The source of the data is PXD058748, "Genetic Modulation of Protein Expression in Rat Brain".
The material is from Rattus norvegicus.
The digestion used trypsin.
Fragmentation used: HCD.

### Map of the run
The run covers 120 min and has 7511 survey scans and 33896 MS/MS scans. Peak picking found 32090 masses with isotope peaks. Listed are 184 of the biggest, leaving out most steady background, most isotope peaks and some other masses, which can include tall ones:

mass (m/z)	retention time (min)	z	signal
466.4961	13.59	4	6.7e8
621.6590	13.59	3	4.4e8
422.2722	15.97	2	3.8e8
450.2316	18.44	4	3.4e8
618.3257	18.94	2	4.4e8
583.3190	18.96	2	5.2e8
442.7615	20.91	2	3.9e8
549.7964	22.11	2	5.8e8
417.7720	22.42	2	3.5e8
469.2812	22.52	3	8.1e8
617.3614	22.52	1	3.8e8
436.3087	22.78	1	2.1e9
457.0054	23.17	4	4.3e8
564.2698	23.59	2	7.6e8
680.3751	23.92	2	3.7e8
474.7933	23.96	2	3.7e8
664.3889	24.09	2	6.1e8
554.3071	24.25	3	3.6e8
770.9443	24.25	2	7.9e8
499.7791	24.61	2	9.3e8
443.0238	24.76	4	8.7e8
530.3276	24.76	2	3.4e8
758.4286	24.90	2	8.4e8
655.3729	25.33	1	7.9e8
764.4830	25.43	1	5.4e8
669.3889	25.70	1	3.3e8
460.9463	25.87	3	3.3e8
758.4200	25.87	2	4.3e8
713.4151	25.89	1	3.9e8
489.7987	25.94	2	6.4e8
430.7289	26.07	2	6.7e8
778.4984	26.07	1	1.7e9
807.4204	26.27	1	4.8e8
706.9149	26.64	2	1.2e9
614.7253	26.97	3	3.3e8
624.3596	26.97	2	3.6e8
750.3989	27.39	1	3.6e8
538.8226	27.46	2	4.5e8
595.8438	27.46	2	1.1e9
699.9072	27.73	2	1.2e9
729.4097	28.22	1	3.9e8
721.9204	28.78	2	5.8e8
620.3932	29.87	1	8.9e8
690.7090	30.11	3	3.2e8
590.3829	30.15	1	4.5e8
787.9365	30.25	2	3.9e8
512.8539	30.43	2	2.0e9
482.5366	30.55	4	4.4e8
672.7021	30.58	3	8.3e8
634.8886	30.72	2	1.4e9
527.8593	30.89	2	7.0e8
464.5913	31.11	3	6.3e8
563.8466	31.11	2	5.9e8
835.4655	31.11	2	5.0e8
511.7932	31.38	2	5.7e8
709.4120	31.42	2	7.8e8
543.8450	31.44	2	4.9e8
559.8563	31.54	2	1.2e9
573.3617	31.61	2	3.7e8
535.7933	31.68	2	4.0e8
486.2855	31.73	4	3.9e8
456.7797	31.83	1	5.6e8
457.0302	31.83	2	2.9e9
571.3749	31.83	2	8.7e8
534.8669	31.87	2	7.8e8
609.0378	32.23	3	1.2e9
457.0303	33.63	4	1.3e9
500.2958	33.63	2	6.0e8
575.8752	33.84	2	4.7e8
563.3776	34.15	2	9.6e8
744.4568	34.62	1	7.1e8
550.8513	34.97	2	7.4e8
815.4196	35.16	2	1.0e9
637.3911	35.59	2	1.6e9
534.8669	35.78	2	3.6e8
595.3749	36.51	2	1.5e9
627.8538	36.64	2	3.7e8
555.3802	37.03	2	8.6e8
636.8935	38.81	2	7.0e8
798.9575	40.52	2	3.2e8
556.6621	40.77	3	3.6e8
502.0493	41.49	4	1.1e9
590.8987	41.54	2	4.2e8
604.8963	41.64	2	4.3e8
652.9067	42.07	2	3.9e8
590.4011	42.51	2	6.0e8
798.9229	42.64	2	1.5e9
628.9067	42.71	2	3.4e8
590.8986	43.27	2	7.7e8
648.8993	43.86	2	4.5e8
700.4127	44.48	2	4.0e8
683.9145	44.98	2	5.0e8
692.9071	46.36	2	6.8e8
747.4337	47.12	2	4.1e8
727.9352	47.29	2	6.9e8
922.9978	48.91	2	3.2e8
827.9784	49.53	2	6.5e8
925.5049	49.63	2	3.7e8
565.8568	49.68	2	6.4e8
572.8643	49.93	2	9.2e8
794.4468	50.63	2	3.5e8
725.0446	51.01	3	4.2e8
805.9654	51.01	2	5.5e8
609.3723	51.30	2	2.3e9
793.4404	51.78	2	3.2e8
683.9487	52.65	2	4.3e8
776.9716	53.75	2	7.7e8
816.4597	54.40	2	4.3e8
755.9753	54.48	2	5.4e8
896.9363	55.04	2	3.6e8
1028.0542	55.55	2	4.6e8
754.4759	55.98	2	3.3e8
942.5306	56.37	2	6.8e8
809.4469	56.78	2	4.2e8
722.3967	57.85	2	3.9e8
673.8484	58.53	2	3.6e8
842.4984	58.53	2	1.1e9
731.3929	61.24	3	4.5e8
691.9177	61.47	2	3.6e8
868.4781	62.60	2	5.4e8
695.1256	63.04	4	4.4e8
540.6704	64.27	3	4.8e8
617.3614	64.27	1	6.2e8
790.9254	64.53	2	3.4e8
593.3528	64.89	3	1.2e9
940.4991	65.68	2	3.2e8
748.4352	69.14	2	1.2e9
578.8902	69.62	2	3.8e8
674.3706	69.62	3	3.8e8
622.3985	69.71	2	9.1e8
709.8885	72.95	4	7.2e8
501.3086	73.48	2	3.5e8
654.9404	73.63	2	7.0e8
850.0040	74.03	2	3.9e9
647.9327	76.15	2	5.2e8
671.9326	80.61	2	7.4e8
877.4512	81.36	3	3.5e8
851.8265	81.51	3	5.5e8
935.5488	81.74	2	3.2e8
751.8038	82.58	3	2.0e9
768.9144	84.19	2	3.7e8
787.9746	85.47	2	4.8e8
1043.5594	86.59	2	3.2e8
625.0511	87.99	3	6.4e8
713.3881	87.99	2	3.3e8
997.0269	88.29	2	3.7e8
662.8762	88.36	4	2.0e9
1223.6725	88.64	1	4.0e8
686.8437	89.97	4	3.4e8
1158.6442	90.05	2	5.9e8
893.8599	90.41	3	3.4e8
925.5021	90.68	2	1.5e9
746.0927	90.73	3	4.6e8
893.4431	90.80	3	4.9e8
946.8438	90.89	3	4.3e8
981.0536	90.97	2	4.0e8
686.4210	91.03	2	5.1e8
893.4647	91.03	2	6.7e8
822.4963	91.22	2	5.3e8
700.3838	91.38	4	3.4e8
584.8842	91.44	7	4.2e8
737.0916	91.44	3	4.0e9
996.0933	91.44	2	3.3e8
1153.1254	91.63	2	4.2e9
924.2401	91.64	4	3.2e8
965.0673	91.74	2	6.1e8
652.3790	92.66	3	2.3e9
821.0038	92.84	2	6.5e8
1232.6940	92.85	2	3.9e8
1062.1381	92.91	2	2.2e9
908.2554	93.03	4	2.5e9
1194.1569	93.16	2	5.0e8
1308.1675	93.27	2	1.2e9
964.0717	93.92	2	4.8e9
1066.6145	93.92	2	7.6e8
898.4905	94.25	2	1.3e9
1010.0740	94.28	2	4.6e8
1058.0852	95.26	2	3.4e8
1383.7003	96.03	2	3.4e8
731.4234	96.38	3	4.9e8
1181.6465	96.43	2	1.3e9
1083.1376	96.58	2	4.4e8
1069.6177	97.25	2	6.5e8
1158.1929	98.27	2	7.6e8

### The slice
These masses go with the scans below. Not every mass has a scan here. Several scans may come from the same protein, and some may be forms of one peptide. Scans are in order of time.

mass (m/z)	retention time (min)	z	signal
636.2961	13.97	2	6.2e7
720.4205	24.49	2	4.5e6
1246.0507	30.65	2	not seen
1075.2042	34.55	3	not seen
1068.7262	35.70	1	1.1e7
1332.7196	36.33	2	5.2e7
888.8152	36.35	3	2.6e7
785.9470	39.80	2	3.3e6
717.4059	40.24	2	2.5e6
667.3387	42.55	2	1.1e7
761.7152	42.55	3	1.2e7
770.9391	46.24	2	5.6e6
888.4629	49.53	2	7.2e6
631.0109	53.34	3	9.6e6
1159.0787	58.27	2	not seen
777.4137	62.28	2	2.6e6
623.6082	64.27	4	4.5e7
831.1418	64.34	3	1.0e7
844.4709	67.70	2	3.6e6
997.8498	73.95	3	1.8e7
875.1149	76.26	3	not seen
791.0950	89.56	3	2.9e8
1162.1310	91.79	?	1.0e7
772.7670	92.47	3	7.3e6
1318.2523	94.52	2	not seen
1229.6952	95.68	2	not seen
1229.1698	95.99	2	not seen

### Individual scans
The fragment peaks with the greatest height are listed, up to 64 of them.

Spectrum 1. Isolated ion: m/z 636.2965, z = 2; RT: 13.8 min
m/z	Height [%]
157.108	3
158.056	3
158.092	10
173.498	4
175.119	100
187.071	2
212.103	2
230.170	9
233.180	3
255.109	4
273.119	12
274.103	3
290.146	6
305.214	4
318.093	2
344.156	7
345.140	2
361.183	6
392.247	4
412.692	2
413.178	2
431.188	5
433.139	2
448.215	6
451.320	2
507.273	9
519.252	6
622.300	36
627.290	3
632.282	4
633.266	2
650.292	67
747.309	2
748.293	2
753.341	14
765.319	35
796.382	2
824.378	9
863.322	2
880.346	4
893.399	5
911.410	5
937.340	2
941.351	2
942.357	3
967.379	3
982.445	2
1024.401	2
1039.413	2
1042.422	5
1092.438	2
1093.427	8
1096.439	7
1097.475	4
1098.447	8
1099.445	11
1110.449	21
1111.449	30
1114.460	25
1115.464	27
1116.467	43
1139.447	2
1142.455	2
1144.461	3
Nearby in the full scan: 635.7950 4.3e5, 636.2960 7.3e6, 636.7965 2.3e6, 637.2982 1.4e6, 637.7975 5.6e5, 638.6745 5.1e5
Fragment ions: 157.108 y1-H2O+, 158.092 y1-NH3+, 175.119 y1+, 187.071 int AD, 273.119 y2-NH3+, 274.103 int SAD, 290.146 y2+, 305.214 tag ion, 344.156 y3-NH3+, 345.140 int ASAD, 361.183 y3+, 392.247 b1+, 431.188 y4-NH3+, 433.139 int DDMA, 448.215 y4+, 507.273 b2+, 519.252 y5+, 622.300 b3+, 627.290 p-H2O++, 632.282 y6-H2O+, 633.266 y6-NH3+, 650.292 y6+, 747.309 y7-H2O+, 748.293 y7-NH3+, 753.341 b4+, 765.319 y7+, 796.382 a5+, 824.378 b5+, 863.322 y8-NH3+, 880.346 y8+, 893.399 b6-H2O+, 911.410 b6+, 982.445 b7+, 1097.475 b8+
Best candidate: (+304.21)-SDDMASADR (0.99)

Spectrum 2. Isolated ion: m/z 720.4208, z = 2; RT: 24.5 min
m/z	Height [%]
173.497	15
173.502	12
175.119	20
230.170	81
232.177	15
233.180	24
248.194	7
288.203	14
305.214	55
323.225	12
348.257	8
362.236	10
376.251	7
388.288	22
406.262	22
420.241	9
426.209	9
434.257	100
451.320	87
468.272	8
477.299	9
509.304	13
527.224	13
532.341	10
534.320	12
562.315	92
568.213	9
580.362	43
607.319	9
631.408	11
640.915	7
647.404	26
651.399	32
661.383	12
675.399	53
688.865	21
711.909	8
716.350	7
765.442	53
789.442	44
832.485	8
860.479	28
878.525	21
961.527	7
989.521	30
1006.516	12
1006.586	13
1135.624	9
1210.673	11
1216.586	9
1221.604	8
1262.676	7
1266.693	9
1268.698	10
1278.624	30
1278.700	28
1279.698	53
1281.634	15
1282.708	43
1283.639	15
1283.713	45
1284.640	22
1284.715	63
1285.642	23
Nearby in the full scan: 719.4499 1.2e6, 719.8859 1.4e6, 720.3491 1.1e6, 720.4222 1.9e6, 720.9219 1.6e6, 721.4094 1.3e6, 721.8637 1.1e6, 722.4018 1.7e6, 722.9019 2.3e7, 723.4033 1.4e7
Fragment ions: 305.214 tag ion, 406.262 a1+, 434.257 b1+, 451.320 y1+, 534.320 a2+, 562.315 b2+, 580.362 y2+, 647.404 a3+, 651.399 y3+, 675.399 b3+, 711.909 p-NH3++, 765.442 y4+, 789.442 b4+, 832.485 a5+, 860.479 b5+, 878.525 y5+, 961.527 a6+, 989.521 b6+, 1006.586 y6+
Best candidate: (+304.21)-EQINAEK(+304.21) (0.98)

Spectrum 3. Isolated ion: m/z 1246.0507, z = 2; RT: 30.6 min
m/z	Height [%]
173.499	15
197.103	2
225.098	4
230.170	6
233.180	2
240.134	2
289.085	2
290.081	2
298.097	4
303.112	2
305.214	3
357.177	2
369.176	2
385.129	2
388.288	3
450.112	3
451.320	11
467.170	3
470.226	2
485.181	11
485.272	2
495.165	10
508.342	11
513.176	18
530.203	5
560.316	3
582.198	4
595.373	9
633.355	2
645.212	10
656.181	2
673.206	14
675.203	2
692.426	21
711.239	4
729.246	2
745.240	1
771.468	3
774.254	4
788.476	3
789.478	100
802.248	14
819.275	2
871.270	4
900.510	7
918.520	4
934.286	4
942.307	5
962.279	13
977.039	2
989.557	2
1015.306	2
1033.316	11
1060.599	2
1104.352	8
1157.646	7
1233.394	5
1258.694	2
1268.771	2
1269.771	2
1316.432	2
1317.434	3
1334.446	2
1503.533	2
Fragment ions: 197.103 int SH-CO, 225.098 int SH, 240.134 int PAA, 289.085 b2+, 290.081 int C(+57.02)E, 298.097 int HC(+57.02), 303.112 int C(+57.02)AA, 305.214 tag ion, 369.176 int PAAE, 385.129 int SHC(+57.02), 450.112 int C(+57.02)EC(+57.02), 451.320 y1+, 485.181 a4+, 495.165 b4-H2O+, 508.342 y2+, 513.176 b4+, 595.373 y3+, 645.212 a5+, 673.206 b5+, 692.426 y4+, 771.468 y5-H2O+, 774.254 a6+, 789.478 y5+, 802.248 b6+, 900.510 y6-H2O+, 918.520 y6+, 934.286 a7+, 962.279 b7+, 989.557 y7+, 1015.306 b8-H2O+, 1033.316 b8+, 1060.599 y8+, 1104.352 b9+, 1157.646 y9+, 1233.394 b10+, 1258.694 y10+, 1316.432 b11-H2O+, 1317.434 b11-H2O+ 13C, 1334.446 b11+
Best candidate: (+42.01)-MDSHC(+57.02)EC(+57.02)AAETPAAEPPSGK(+304.21) (0.99)

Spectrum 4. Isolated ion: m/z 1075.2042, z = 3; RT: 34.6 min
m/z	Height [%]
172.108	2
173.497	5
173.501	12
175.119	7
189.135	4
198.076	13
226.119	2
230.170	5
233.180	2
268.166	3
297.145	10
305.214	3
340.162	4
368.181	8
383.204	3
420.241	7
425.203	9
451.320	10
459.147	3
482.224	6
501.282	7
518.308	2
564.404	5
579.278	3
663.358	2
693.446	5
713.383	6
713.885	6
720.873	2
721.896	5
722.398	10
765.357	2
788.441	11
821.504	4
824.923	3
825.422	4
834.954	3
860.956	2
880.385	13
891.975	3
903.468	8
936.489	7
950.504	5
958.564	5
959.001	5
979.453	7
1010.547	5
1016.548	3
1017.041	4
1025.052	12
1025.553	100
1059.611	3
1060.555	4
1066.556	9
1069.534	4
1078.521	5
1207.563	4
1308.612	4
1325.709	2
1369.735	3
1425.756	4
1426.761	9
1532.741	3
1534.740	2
Fragment ions: 268.166 int PAV, 305.214 tag ion, 420.241 b1+, 451.320 y1+, 564.404 y2+, 663.358 y8++, 693.446 y3+, 720.873 y9++, 765.357 b4+, 821.504 y4+, 824.923 y11++, 825.422 y11++ 13C, 880.385 b5+, 958.564 y5+, 979.453 b6+, 1059.611 y6+, 1069.534 p-NH3+++, 1078.521 b7+, 1207.563 b8+, 1308.612 b9+, 1325.709 y8+
Best candidate: (+304.21)-DSEEDVVETPAVAHDEHTHQEIK(+304.21) (0.99)

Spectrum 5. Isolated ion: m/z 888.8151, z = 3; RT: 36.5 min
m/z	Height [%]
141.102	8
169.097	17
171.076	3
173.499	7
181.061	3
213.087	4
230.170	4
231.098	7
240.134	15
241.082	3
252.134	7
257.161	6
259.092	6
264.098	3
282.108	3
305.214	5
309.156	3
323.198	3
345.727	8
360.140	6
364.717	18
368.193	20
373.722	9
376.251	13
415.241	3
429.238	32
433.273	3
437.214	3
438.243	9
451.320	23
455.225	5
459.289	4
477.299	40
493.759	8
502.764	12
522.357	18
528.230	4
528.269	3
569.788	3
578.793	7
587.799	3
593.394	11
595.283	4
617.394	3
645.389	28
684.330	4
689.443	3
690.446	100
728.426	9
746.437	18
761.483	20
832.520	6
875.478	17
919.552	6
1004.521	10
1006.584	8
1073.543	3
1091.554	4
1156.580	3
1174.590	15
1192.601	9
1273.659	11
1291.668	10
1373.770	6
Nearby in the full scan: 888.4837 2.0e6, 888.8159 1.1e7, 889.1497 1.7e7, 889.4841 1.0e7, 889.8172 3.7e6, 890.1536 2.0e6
Fragment ions: 141.102 int PA-CO, 169.097 int PA, 213.087 int TE-H2O, 231.098 int TE, 240.134 int PAA, 241.082 int EE-H2O, 259.092 int EE, 305.214 tag ion, 345.727 y4++, 360.140 int TEE, 368.193 int PAAQ, 376.251 b1+, 451.320 y1+, 455.225 int PAAQS, 459.289 b2-H2O+, 477.299 b2+, 522.357 y2+, 528.230 int PATEE, 593.394 y3+, 617.394 a4+, 645.389 b4+, 690.446 y4+, 728.426 b5-H2O+, 746.437 b5+, 761.483 y5+, 832.520 y6+, 875.478 b6+, 919.552 y7+, 1004.521 b7+, 1006.584 y8+, 1073.543 b8-H2O+, 1091.554 b8+, 1174.590 b9-H2O+, 1192.601 b9+, 1273.659 b10-H2O+, 1291.668 b10+, 1373.770 y12+
Best candidate: (+304.21)-ATPATEESTVPAAQSSAAPAAK(+304.21) (0.99)

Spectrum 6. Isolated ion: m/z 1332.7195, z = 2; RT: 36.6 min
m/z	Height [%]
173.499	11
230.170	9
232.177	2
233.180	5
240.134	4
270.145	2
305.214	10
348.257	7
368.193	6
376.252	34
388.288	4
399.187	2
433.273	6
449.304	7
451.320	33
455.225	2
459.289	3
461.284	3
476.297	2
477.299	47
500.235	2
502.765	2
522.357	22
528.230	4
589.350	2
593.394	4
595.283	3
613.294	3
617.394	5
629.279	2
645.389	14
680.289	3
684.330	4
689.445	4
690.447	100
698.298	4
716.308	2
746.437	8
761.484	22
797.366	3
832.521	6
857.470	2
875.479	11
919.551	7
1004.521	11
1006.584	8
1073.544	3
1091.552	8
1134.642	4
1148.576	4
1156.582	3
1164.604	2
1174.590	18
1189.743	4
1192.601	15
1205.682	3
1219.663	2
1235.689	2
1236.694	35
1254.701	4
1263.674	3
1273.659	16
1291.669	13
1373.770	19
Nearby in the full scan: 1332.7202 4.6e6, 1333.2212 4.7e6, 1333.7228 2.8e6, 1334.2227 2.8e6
The same neutral mass as scan 5, at another charge and at about the same time. Recurring here: that scan's y2+, y3+, y4+, y5+, y6+, y7+, y8+ and y12+.
Fragment ions: 240.134 int PAA, 270.145 int TPA, 305.214 tag ion, 348.257 a1+, 368.193 int PAAQ, 376.252 b1+, 399.187 int PATE, 449.304 a2+, 451.320 y1+, 455.225 int PAAQS, 459.289 b2-H2O+, 477.299 b2+, 522.357 y2+, 528.230 int PATEE, 593.394 y3+, 617.394 a4+, 645.389 b4+, 690.447 y4+, 746.437 b5+, 761.484 y5+, 832.521 y6+, 857.470 b6-H2O+, 875.479 b6+, 919.551 y7+, 1004.521 b7+, 1006.584 y8+, 1073.544 b8-H2O+, 1091.552 b8+, 1134.642 y9+, 1164.604 a9+, 1174.590 b9-H2O+, 1192.601 b9+, 1205.682 y10+, 1263.674 a10+, 1273.659 b10-H2O+, 1291.669 b10+, 1373.770 y12+
Best candidate: (+304.21)-ATPATEESTVPAAQSSAAPAAK(+304.21) (0.99)

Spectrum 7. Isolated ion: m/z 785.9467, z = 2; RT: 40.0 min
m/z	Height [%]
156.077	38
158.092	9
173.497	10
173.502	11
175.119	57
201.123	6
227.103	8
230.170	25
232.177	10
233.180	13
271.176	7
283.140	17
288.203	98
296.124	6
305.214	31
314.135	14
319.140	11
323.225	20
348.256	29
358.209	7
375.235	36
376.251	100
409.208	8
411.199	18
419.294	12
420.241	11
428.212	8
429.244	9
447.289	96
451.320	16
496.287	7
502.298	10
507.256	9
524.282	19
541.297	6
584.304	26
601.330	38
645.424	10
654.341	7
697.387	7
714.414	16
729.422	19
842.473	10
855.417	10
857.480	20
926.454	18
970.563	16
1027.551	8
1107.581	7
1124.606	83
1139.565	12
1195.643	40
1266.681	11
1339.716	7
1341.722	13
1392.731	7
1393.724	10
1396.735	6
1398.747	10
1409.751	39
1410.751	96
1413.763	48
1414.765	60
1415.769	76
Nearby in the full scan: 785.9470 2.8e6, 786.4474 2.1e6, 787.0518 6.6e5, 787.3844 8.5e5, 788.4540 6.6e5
Fragment ions: 158.092 y1-NH3+, 175.119 y1+, 201.123 int SL, 227.103 int PE, 271.176 y2-NH3+, 283.140 int PGQ, 288.203 y2+, 296.124 int PES-H2O, 305.214 tag ion, 314.135 int PES, 348.256 a1+, 358.209 y3-NH3+, 375.235 y3+, 376.251 b1+, 411.199 int PGQQ, 419.294 a2+, 447.289 b2+, 524.282 int PGQQL, 584.304 y5-NH3+, 601.330 y5+, 697.387 y6-NH3+, 714.414 y6+, 729.422 b5+, 842.473 y7+, 857.480 b6+, 970.563 b7+, 1027.551 y9+, 1107.581 y10-NH3+, 1124.606 y10+, 1195.643 y11+
Best candidate: (+304.21)-AAPGQQLPESLR (0.99)

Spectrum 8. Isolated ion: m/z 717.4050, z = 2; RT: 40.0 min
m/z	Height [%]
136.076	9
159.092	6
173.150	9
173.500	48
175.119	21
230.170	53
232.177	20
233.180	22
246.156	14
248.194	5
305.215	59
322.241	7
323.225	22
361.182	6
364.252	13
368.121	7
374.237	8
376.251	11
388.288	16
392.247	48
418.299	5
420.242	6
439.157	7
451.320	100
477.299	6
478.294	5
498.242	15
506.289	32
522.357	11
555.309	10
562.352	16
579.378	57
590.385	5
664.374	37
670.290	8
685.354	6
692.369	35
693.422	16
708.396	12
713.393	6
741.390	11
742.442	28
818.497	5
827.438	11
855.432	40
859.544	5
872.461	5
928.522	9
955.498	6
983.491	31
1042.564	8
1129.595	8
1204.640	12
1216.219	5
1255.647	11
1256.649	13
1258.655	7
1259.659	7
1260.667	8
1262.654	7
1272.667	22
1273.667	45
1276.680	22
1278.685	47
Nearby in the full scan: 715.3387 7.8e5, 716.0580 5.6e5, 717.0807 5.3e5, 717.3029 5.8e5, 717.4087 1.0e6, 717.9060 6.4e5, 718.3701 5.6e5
Fragment ions: 136.076 imm. Y, 159.092 imm. W, 305.215 tag ion, 364.252 a1+, 392.247 b1+, 451.320 y1+, 522.357 y2+, 555.309 b2+, 562.352 y3-NH3+, 579.378 y3+, 693.422 y4+, 708.396 p-H2O++, 713.393 a3+, 741.390 b3+, 827.438 a4+, 855.432 b4+, 955.498 a6+, 983.491 b6+, 1042.564 y6+
Best candidate: (+304.21)-SYWNGAK(+304.21) (0.80)

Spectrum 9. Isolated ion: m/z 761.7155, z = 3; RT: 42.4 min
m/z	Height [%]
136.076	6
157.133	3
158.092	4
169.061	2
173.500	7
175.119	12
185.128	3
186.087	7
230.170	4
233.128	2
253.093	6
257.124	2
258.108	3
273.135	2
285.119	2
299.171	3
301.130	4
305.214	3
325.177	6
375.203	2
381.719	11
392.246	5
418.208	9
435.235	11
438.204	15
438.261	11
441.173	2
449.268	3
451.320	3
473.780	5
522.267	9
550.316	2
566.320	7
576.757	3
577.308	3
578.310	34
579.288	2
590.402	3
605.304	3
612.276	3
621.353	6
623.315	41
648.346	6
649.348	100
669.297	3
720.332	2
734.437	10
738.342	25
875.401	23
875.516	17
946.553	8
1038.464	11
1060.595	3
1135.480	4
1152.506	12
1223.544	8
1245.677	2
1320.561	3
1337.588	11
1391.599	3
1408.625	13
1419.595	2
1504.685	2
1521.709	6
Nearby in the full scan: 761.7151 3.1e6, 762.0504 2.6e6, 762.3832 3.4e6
Fragment ions: 136.076 imm. Y, 157.133 int AI-CO, 158.092 y1-NH3+, 175.119 y1+, 185.128 int AI, 186.087 int AN, 253.093 int HD, 257.124 int ANA, 258.108 int GEA, 273.135 int YH-CO, 299.171 int IAN, 301.130 int YH, 305.214 tag ion, 392.246 b1+, 418.208 y3-NH3+, 435.235 y3+, 438.204 y7++, 441.173 int HDTS, 449.268 b2+, 522.267 y4+, 550.316 a3+, 576.757 y9++, 578.310 b3+, 605.304 y5-H2O+, 612.276 y10++, 621.353 a4+, 623.315 y5+, 649.348 b4+, 669.297 y11++, 720.332 y6-H2O+, 738.342 y6+, 875.401 y7+, 875.516 b6+, 946.553 b7+, 1038.464 y8+, 1060.595 b8+, 1135.480 y9-NH3+, 1152.506 y9+, 1223.544 y10+, 1245.677 b10+, 1320.561 y11-NH3+, 1337.588 y11+, 1391.599 y12-NH3+, 1408.625 y12+, 1504.685 y13-NH3+, 1521.709 y13+
Best candidate: (+304.21)-SGEAIIANANYHDTSPYR (0.99)

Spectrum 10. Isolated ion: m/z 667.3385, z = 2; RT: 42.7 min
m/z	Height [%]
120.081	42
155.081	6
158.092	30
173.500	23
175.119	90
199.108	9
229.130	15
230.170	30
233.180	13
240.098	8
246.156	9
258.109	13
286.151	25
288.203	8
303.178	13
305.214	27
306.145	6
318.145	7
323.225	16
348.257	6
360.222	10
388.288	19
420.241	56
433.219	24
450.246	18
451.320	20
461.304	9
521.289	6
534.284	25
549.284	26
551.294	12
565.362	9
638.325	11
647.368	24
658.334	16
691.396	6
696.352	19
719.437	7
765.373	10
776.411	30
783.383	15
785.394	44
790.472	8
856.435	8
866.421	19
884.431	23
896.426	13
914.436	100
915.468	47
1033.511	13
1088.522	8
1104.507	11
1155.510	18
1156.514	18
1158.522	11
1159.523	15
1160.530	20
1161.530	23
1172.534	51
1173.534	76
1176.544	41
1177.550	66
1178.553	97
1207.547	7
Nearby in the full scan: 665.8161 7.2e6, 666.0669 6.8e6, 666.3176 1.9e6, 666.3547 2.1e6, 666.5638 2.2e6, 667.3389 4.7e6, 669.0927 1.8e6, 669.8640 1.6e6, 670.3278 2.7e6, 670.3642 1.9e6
Fragment ions: 120.081 imm. F, 158.092 y1-NH3+, 175.119 y1+, 229.130 y2-NH3+, 246.156 y2+, 286.151 y3-NH3+, 303.178 y3+, 305.214 tag ion, 306.145 int TFG, 420.241 b1+, 433.219 y4-NH3+, 450.246 y4+, 521.289 a2+, 549.284 b2+, 551.294 y5+, 638.325 y6+, 658.334 p-H2O++, 696.352 b3+, 765.373 b4-H2O+, 783.383 b4+, 785.394 y7+, 856.435 a5+, 866.421 b5-H2O+, 884.431 b5+, 896.426 y8-H2O+, 914.436 y8+, 1088.522 b7+
Best candidate: (+304.21)-DEFSTFGAR (0.99)

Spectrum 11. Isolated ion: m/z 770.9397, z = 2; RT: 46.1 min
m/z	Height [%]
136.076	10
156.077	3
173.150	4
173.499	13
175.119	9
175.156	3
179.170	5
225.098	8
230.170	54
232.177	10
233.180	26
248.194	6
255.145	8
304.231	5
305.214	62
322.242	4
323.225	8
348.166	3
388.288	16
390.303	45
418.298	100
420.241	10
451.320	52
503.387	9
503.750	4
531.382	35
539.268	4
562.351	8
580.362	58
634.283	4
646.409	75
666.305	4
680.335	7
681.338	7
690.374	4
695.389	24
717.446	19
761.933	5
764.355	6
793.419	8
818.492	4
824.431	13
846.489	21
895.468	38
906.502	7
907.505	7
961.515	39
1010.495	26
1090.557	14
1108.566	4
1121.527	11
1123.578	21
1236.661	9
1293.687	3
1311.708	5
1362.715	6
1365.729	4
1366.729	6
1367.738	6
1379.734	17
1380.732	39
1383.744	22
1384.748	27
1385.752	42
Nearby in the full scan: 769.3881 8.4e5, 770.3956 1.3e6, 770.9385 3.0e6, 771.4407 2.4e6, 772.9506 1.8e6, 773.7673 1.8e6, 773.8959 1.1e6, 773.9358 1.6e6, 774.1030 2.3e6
Fragment ions: 305.214 tag ion, 390.303 a1+, 418.298 b1+, 451.320 y1+, 503.387 a2+, 531.382 b2+, 562.351 y2-H2O+, 580.362 y2+, 646.409 b3+, 695.389 y3+, 717.446 b4+, 761.933 p-H2O++, 818.492 a5+, 824.431 y4+, 846.489 b5+, 895.468 y5+, 961.515 b6+, 1010.495 y6+, 1090.557 b7+, 1123.578 y7+
Best candidate: (+304.21)-LIDAEDEK(+304.21) (0.99)

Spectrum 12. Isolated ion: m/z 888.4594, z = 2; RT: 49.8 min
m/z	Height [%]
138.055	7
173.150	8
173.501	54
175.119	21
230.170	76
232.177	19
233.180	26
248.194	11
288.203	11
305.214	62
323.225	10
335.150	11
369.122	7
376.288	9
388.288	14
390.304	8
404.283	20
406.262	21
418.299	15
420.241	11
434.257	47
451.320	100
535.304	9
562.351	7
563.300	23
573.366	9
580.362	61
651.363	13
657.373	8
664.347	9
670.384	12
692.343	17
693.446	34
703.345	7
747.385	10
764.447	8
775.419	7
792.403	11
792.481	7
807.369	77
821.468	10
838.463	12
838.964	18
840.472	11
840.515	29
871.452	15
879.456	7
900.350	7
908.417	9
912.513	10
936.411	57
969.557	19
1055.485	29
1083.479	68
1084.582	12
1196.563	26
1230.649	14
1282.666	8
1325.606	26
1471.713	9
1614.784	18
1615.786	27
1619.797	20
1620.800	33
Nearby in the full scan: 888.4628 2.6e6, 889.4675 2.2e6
Fragment ions: 305.214 tag ion, 406.262 a1+, 434.257 b1+, 451.320 y1+, 535.304 a2+, 562.351 y2-H2O+, 563.300 b2+, 580.362 y2+, 664.347 a3+, 692.343 b3+, 693.446 y3+, 807.369 b4+, 840.515 y4+, 879.456 p-H2O++, 908.417 a5+, 936.411 b5+, 969.557 y5+, 1055.485 a6+, 1083.479 b6+, 1084.582 y6+, 1196.563 b7+, 1325.606 b8+
Best candidate: (+304.21)-EEEDEFIEK(+304.21) (0.99)

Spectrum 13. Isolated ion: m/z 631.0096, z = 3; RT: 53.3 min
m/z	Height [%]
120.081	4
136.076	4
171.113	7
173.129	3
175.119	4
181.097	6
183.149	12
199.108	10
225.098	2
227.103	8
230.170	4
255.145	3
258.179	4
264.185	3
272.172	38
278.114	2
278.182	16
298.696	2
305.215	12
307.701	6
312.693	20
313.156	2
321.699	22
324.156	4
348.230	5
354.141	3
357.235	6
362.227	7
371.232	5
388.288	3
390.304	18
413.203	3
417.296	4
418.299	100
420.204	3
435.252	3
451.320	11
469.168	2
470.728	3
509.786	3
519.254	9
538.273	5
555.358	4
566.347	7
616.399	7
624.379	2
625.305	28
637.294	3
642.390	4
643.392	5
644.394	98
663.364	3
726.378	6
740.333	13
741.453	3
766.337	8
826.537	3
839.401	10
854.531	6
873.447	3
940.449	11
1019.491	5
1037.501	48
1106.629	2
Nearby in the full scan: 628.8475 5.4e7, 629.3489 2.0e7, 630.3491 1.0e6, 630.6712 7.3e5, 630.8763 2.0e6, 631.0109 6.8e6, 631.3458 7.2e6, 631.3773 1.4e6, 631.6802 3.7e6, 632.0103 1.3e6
Fragment ions: 171.113 int PT-CO, 175.119 y1+, 181.097 int PT-H2O, 199.108 int PT, 225.098 int SH, 227.103 int PE, 255.145 y2-NH3+, 272.172 y2+, 305.215 tag ion, 313.156 y5++, 324.156 int PEP, 354.141 int SHE, 390.304 a1+, 413.203 int PTVD, 418.299 b1+, 420.204 y7++, 469.168 int DSHE, 470.728 y8++, 519.254 y9++, 538.273 y4+, 616.399 a3+, 625.305 y5+, 637.294 int PTVDSH, 644.394 b3+, 740.333 y6+, 741.453 b4+, 826.537 a5+, 839.401 y7+, 854.531 b5+, 940.449 y8+, 1019.491 y9-H2O+, 1037.501 y9+
Best candidate: (+304.21)-IPEPIPTVDSHEPR (0.99)

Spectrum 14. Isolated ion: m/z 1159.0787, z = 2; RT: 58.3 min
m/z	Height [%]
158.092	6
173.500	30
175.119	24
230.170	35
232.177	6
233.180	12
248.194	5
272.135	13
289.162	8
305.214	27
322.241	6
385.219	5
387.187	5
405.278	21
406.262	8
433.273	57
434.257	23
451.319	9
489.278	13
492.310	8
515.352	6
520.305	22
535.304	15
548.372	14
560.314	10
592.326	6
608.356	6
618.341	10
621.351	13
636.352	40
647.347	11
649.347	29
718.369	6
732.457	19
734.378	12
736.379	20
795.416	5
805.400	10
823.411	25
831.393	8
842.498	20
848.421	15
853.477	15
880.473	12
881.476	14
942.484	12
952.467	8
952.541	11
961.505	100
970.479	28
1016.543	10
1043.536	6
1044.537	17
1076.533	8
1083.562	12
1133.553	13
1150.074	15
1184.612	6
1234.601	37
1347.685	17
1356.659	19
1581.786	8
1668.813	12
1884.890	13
Fragment ions: 158.092 y1-NH3+, 175.119 y1+, 272.135 y2-NH3+, 289.162 y2+, 305.214 tag ion, 385.219 y3-NH3+, 387.187 int ITGD, 405.278 a1+, 433.273 b1+, 489.278 y4+, 492.310 a2+, 520.305 b2+, 560.314 y5+, 621.351 a3+, 647.347 y6+, 649.347 b3+, 718.369 b4-H2O+, 734.378 y7+, 736.379 b4+, 795.416 a5+, 805.400 b5-H2O+, 823.411 b5+, 831.393 y8-NH3+, 848.421 y8+, 942.484 a6+, 952.467 b6-H2O+, 961.505 y9+, 970.479 b6+, 1076.533 y10+, 1083.562 b7+, 1133.553 y11+, 1150.074 p-H2O++, 1184.612 b8+, 1234.601 y12+, 1347.685 y13+, 1356.659 b10+, 1581.786 y15+, 1668.813 y16+, 1884.890 y18+
Best candidate: (+304.21)-QSESSFITGDINSSASLNR (0.99)

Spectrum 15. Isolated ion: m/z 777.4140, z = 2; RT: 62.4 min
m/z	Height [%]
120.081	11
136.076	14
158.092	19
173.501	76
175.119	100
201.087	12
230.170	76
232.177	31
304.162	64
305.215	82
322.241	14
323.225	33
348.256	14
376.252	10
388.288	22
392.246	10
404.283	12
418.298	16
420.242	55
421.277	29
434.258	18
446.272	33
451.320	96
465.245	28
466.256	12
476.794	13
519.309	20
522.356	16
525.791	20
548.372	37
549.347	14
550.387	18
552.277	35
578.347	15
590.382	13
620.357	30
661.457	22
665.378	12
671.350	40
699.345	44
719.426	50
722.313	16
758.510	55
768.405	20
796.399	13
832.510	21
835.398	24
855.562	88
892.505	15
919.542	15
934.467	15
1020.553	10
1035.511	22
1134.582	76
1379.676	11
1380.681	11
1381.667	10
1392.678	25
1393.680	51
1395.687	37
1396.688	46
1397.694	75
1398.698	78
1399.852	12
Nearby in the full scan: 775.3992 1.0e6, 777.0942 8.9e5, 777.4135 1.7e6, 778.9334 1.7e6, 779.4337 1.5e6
Fragment ions: 158.092 y1-NH3+, 175.119 y1+, 304.162 y2+, 305.215 tag ion, 392.246 a1+, 420.242 b1+, 519.309 b2+, 620.357 b3+, 719.426 b4+, 722.313 y6+, 768.405 p-H2O++, 832.510 b5+, 835.398 y7+, 919.542 b6+, 934.467 y8+, 1035.511 y9+, 1134.582 y10+
Best candidate: (+304.21)-DVTVLSMAEER (0.99)

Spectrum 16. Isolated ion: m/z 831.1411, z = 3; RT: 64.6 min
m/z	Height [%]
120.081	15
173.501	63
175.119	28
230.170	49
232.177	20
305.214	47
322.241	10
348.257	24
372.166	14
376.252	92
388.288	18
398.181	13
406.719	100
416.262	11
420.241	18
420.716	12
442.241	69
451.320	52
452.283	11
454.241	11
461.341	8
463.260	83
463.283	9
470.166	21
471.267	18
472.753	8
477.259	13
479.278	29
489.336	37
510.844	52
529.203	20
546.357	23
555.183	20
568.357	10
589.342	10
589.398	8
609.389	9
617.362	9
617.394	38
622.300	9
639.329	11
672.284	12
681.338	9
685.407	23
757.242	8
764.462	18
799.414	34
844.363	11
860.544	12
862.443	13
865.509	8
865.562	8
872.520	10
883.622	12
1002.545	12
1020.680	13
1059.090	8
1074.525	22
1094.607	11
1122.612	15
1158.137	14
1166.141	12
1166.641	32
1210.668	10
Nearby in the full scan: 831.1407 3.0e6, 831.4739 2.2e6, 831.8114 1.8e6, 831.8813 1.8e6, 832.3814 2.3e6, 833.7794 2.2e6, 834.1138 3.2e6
Fragment ions: 120.081 imm. F, 305.214 tag ion, 348.257 a1+, 376.252 b1+, 451.320 y1+, 461.341 a2+, 489.336 b2+, 510.844 y3++, 546.357 b3+, 568.357 y4++, 589.398 a4+, 617.394 b4+, 685.407 y6++, 764.462 b5+, 865.509 b6+, 883.622 y2+, 1020.680 y3+, 1122.612 b9+
Best candidate: (+304.21)-AIGAFTAADSFDHK(+304.21)K(+304.21) (0.99)

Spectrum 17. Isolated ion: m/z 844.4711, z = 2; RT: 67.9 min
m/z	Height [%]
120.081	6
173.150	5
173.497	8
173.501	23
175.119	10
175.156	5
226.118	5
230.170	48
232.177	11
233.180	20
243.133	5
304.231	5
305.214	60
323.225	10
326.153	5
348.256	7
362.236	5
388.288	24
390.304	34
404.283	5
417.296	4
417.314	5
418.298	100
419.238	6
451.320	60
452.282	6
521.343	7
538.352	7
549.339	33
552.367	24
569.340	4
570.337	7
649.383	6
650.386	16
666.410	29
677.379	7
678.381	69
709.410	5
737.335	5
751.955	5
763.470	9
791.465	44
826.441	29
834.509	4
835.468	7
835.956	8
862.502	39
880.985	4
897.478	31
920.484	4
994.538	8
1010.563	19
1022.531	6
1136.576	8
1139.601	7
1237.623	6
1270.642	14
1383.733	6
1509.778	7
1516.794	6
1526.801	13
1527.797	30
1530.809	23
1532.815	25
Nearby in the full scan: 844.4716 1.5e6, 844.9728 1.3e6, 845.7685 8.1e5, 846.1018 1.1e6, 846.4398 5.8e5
Fragment ions: 243.133 int EL, 305.214 tag ion, 390.304 a1+, 418.298 b1+, 451.320 y1+, 521.343 a2+, 549.339 b2+, 552.367 y2+, 649.383 y3-NH3+, 650.386 a3+, 666.410 y3+, 678.381 b3+, 763.470 a4+, 791.465 b4+, 826.441 y4+, 834.509 a5+, 835.468 p-H2O++, 835.956 p-NH3++, 862.502 b5+, 897.478 y5+, 994.538 a6+, 1010.563 y6+, 1022.531 b6+, 1136.576 b7+, 1139.601 y7+, 1237.623 b8+, 1270.642 y8+
Best candidate: (+304.21)-LMELAC(+57.02)NTK(+304.21) (0.99)

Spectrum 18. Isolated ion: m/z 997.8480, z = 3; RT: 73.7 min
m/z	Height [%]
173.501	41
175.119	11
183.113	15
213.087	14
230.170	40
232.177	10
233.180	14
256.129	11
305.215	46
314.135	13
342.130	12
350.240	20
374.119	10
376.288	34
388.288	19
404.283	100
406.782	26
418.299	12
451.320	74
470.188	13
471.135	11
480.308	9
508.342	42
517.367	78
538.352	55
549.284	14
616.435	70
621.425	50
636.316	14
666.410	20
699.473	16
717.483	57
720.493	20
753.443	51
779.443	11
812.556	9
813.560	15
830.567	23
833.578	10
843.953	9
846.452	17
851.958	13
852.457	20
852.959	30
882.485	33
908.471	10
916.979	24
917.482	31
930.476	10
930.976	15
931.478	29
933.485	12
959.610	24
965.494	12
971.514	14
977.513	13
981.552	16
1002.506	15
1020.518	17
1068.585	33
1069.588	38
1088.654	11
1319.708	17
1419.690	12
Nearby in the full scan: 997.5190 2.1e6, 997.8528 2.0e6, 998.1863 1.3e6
Fragment ions: 305.215 tag ion, 374.119 int EED, 376.288 a1+, 404.283 b1+, 451.320 y1+, 517.367 b2+, 538.352 y2+, 616.435 b3+, 666.410 y3+, 699.473 b4-H2O+, 717.483 b4+, 753.443 y4+, 812.556 b5-H2O+, 830.567 b5+, 882.485 y5+, 959.610 b6+, 981.552 y6+, 1068.585 y7+, 1069.588 y7+ 13C, 1088.654 b7+
Best candidate: (+304.21)-VLVTIEEDDTVM(+15.99)EESVESQSK(+304.21) (0.99)

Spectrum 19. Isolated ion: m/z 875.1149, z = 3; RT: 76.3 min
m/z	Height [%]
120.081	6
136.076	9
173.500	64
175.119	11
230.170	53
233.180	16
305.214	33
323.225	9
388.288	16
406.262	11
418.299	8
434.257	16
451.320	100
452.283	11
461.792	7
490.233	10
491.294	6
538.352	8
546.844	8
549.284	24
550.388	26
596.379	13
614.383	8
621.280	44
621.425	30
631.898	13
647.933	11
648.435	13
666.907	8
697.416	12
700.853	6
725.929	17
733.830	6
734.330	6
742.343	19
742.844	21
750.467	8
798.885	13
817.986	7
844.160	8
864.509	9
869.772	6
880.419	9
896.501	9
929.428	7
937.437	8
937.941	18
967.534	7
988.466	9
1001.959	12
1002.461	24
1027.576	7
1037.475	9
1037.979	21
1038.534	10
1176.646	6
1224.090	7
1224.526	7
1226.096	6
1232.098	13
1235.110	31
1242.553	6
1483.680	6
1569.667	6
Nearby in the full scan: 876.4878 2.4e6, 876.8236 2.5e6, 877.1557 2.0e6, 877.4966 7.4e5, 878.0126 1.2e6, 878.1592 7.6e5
Fragment ions: 120.081 imm. F, 136.076 imm. Y, 305.214 tag ion, 406.262 a1+, 434.257 b1+, 451.320 y1+, 490.233 b5++, 549.284 b2+, 550.388 y2+, 621.280 b7++, 621.425 y3+, 733.830 b9-NH3++, 734.330 b9-NH3++ 13C, 742.343 b9++, 742.844 b9++ 13C, 750.467 y4+, 798.885 b10++, 864.509 y5+, 880.419 b11++, 937.437 b12++, 1001.959 b13++, 1002.461 b13++ 13C, 1027.576 y6+, 1037.475 b14++, 1037.979 b14++ 13C, 1224.526 b7-NH3+, 1483.680 b9+
Best candidate: (+304.21)-EDC(+57.02)NRFDLELYNEAVK(+304.21) (0.99)

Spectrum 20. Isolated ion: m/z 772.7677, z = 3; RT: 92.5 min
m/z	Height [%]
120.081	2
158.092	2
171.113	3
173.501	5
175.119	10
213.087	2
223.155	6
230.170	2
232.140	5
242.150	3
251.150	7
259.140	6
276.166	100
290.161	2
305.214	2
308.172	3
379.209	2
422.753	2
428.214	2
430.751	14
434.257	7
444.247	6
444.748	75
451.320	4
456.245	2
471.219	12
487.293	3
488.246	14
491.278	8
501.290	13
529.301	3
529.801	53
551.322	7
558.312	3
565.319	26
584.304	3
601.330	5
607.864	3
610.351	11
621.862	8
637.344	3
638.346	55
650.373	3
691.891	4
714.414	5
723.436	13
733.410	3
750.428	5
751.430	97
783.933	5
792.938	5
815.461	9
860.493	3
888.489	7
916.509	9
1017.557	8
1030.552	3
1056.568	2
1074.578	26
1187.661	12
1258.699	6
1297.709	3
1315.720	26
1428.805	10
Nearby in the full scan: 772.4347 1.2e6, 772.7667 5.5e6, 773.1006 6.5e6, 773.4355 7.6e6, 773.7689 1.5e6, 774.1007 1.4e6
Fragment ions: 120.081 imm. F, 158.092 y1-NH3+, 171.113 int LG, 175.119 y1+, 213.087 int PD, 223.155 int LH-CO, 242.150 int LGA, 251.150 int LH, 259.140 y2-NH3+, 276.166 y2+, 305.214 tag ion, 308.172 int HLG, 379.209 int HLGA, 434.257 b1+, 444.748 b5++, 471.219 y4-NH3+, 488.246 y4+, 491.278 b2+, 501.290 b6++, 529.801 b7++, 565.319 b8++, 584.304 y5-NH3+, 601.330 y5+, 610.351 a3+, 621.862 b9++, 638.346 b3+, 650.373 b10++, 691.891 b11-H2O++, 714.414 y6+, 723.436 a4+, 751.430 b4+, 792.938 b13-H2O++, 815.461 y7+, 860.493 a5+, 888.489 b5+, 916.509 y8+, 1017.557 y9+, 1056.568 y10-H2O+, 1074.578 y10+, 1187.661 y11+, 1258.699 y12+, 1297.709 y13-H2O+, 1315.720 y13+, 1428.805 y14+
Best candidate: (+304.21)-EGFLHLGALGTTTLLPDTR (0.99)

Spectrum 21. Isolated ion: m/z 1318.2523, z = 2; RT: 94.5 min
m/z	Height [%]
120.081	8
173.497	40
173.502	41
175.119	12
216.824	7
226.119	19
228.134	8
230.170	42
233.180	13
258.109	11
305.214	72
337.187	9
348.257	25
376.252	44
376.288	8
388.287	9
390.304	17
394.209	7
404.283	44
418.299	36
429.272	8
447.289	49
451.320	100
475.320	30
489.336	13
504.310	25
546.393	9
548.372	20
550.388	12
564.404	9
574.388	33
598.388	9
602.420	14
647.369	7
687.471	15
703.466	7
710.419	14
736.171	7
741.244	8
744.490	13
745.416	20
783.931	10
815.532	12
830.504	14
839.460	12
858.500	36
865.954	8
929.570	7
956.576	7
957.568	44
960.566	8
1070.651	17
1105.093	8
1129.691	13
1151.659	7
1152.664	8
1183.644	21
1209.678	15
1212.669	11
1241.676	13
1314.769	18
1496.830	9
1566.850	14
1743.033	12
Fragment ions: 226.119 int AGP, 305.214 tag ion, 348.257 a1+, 376.252 b1+, 447.289 b2+, 451.320 y1+, 504.310 b3+, 550.388 y2+, 710.419 y3+, 745.416 b6+, 830.504 a7+, 839.460 y4+, 858.500 b7+, 929.570 a8+, 957.568 b8+, 1070.651 b9+
Best candidate: (+304.21)-AAGPGSLVLPGSLTASLEC(+57.02)VK(+304.21) (0.99)

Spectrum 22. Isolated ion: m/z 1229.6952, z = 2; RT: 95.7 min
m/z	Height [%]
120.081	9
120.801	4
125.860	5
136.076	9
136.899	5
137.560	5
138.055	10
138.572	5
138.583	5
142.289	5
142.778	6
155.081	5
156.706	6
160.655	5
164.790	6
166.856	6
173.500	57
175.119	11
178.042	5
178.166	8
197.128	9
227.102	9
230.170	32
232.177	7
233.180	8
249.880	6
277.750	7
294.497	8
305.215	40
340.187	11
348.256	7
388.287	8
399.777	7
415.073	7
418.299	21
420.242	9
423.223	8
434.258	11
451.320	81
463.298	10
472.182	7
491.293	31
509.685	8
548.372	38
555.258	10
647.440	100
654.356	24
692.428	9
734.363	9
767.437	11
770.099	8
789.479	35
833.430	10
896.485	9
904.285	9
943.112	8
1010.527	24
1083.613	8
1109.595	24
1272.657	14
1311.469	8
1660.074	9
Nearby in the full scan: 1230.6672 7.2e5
Fragment ions: 136.076 imm. Y, 305.215 tag ion, 340.187 int PEL, 451.320 y1+, 463.298 a1+, 491.293 b1+, 647.440 y3+, 654.356 b2+, 767.437 b3+, 896.485 b4+, 1010.527 b5+, 1109.595 b6+, 1272.657 b7+
Best candidate: (+304.21)-WYLENVYPELTVPVK(+304.21) (0.98)

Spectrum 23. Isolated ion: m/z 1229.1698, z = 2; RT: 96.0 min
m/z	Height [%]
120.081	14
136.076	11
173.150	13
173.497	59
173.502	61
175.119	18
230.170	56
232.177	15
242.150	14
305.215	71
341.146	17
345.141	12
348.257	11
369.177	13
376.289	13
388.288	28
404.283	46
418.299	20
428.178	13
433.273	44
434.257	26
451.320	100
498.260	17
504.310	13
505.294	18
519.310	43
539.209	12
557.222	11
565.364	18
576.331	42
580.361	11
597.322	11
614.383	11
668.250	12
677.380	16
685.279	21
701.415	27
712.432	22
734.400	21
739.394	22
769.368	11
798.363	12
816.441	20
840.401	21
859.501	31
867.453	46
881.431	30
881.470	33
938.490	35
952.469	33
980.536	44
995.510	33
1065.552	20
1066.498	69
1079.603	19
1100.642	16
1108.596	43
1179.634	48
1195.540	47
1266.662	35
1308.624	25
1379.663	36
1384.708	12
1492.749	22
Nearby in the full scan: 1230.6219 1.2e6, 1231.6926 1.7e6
Fragment ions: 120.081 imm. F, 136.076 imm. Y, 242.150 int GAL, 305.215 tag ion, 376.289 a1+, 404.283 b1+, 451.320 y1+, 519.310 b2+, 565.364 y2+, 576.331 b3+, 677.380 b4+, 712.432 y3+, 734.400 b5+, 859.501 y4+, 881.470 b6+, 980.536 b7+, 1079.603 b8+, 1100.642 y7+
Best candidate: (+304.21)-VDGTGFVVYDGALFFNK(+304.21) (0.99)

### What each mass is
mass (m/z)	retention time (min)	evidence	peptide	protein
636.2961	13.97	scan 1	(+304.21)-SDDMASADR	Camkv
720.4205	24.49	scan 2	(+304.21)-EQINAEK(+304.21)	Zfp638
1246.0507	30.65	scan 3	(+42.01)-MDSHC(+57.02)EC(+57.02)AAETPAAEPPSGK(+304.21)	Amer2
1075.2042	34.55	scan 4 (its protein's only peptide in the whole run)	(+304.21)-DSEEDVVETPAVAHDEHTHQEIK(+304.21)	Dbt (rests on one peptide)
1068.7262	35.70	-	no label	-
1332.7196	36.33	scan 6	(+304.21)-ATPATEESTVPAAQSSAAPAAK(+304.21)	Camkv
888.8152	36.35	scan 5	(+304.21)-ATPATEESTVPAAQSSAAPAAK(+304.21)	Camkv
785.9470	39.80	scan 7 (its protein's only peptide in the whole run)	(+304.21)-AAPGQQLPESLR	Phospho1 (rests on one peptide)
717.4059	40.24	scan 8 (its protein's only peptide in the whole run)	(+304.21)-SYWNGAK(+304.21) (uncertain)	Lmbrd2, if the peptide is right (rests on one peptide)
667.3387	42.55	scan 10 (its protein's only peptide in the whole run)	(+304.21)-DEFSTFGAR	Cherp (rests on one peptide)
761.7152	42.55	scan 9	(+304.21)-SGEAIIANANYHDTSPYR	Adgrl3
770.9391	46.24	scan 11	(+304.21)-LIDAEDEK(+304.21)	Rabgap1
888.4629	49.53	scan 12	(+304.21)-EEEDEFIEK(+304.21)	Fez1
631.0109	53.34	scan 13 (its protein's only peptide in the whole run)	(+304.21)-IPEPIPTVDSHEPR	Jpt2 (rests on one peptide)
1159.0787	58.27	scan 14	(+304.21)-QSESSFITGDINSSASLNR	Adgrl3
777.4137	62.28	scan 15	(+304.21)-DVTVLSMAEER	Zfp638
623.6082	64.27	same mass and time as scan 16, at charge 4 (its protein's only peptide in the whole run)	(+304.21)-AIGAFTAADSFDHK(+304.21)K(+304.21)	Pvalb (rests on one peptide)
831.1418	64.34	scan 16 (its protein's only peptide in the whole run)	(+304.21)-AIGAFTAADSFDHK(+304.21)K(+304.21)	Pvalb (rests on one peptide)
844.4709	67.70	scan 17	(+304.21)-LMELAC(+57.02)NTK(+304.21)	Rabgap1
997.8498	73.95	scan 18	(+304.21)-VLVTIEEDDTVM(+15.99)EESVESQSK(+304.21)	N-acetylneuraminic acid synthase (Sialic acid synthase) (Predicted), isoform CRA_b (A6IJC3)
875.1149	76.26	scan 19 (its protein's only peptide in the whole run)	(+304.21)-EDC(+57.02)NRFDLELYNEAVK(+304.21)	Rpa3 (rests on one peptide)
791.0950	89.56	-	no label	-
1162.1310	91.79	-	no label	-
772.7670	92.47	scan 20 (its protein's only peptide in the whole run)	(+304.21)-EGFLHLGALGTTTLLPDTR	Galnt17 (rests on one peptide)
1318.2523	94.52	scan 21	(+304.21)-AAGPGSLVLPGSLTASLEC(+57.02)VK(+304.21)	Amer2
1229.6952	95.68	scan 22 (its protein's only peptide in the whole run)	(+304.21)-WYLENVYPELTVPVK(+304.21)	Galnt16 (rests on one peptide)
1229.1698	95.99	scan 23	(+304.21)-VDGTGFVVYDGALFFNK(+304.21)	Adgrl3

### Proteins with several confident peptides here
- Scans 1, 5 and 6: 2 peptides of CaM kinase-like vesicle-associated protein (Camkv, A0A0G2K1R5). These scans cover residues 379-387 and 437-458 of its 504 residues.
- Scans 2 and 15: 2 peptides of Zinc finger protein 638 (Zfp638, A0ABK0LYF2). These scans cover residues 1514-1520 and 1747-1757 of its 2017 residues.
- Scans 3 and 21: 2 peptides of APC membrane recruitment protein 2 (Amer2, A0A0G2JWK6). These scans cover residues 37-56 and 211-231 of its 614 residues.
- Scans 9, 14 and 23: 3 peptides of Adhesion G protein-coupled receptor L3 (Adgrl3, Q9Z173). These scans cover residues 274-290, 307-324 and 1252-1270 of its 1550 residues.
- Scans 11 and 17: 2 peptides of RAB GTPase activating protein 1 (Rabgap1, D3ZX42). These scans cover residues 796-804 and 891-898 of its 1065 residues.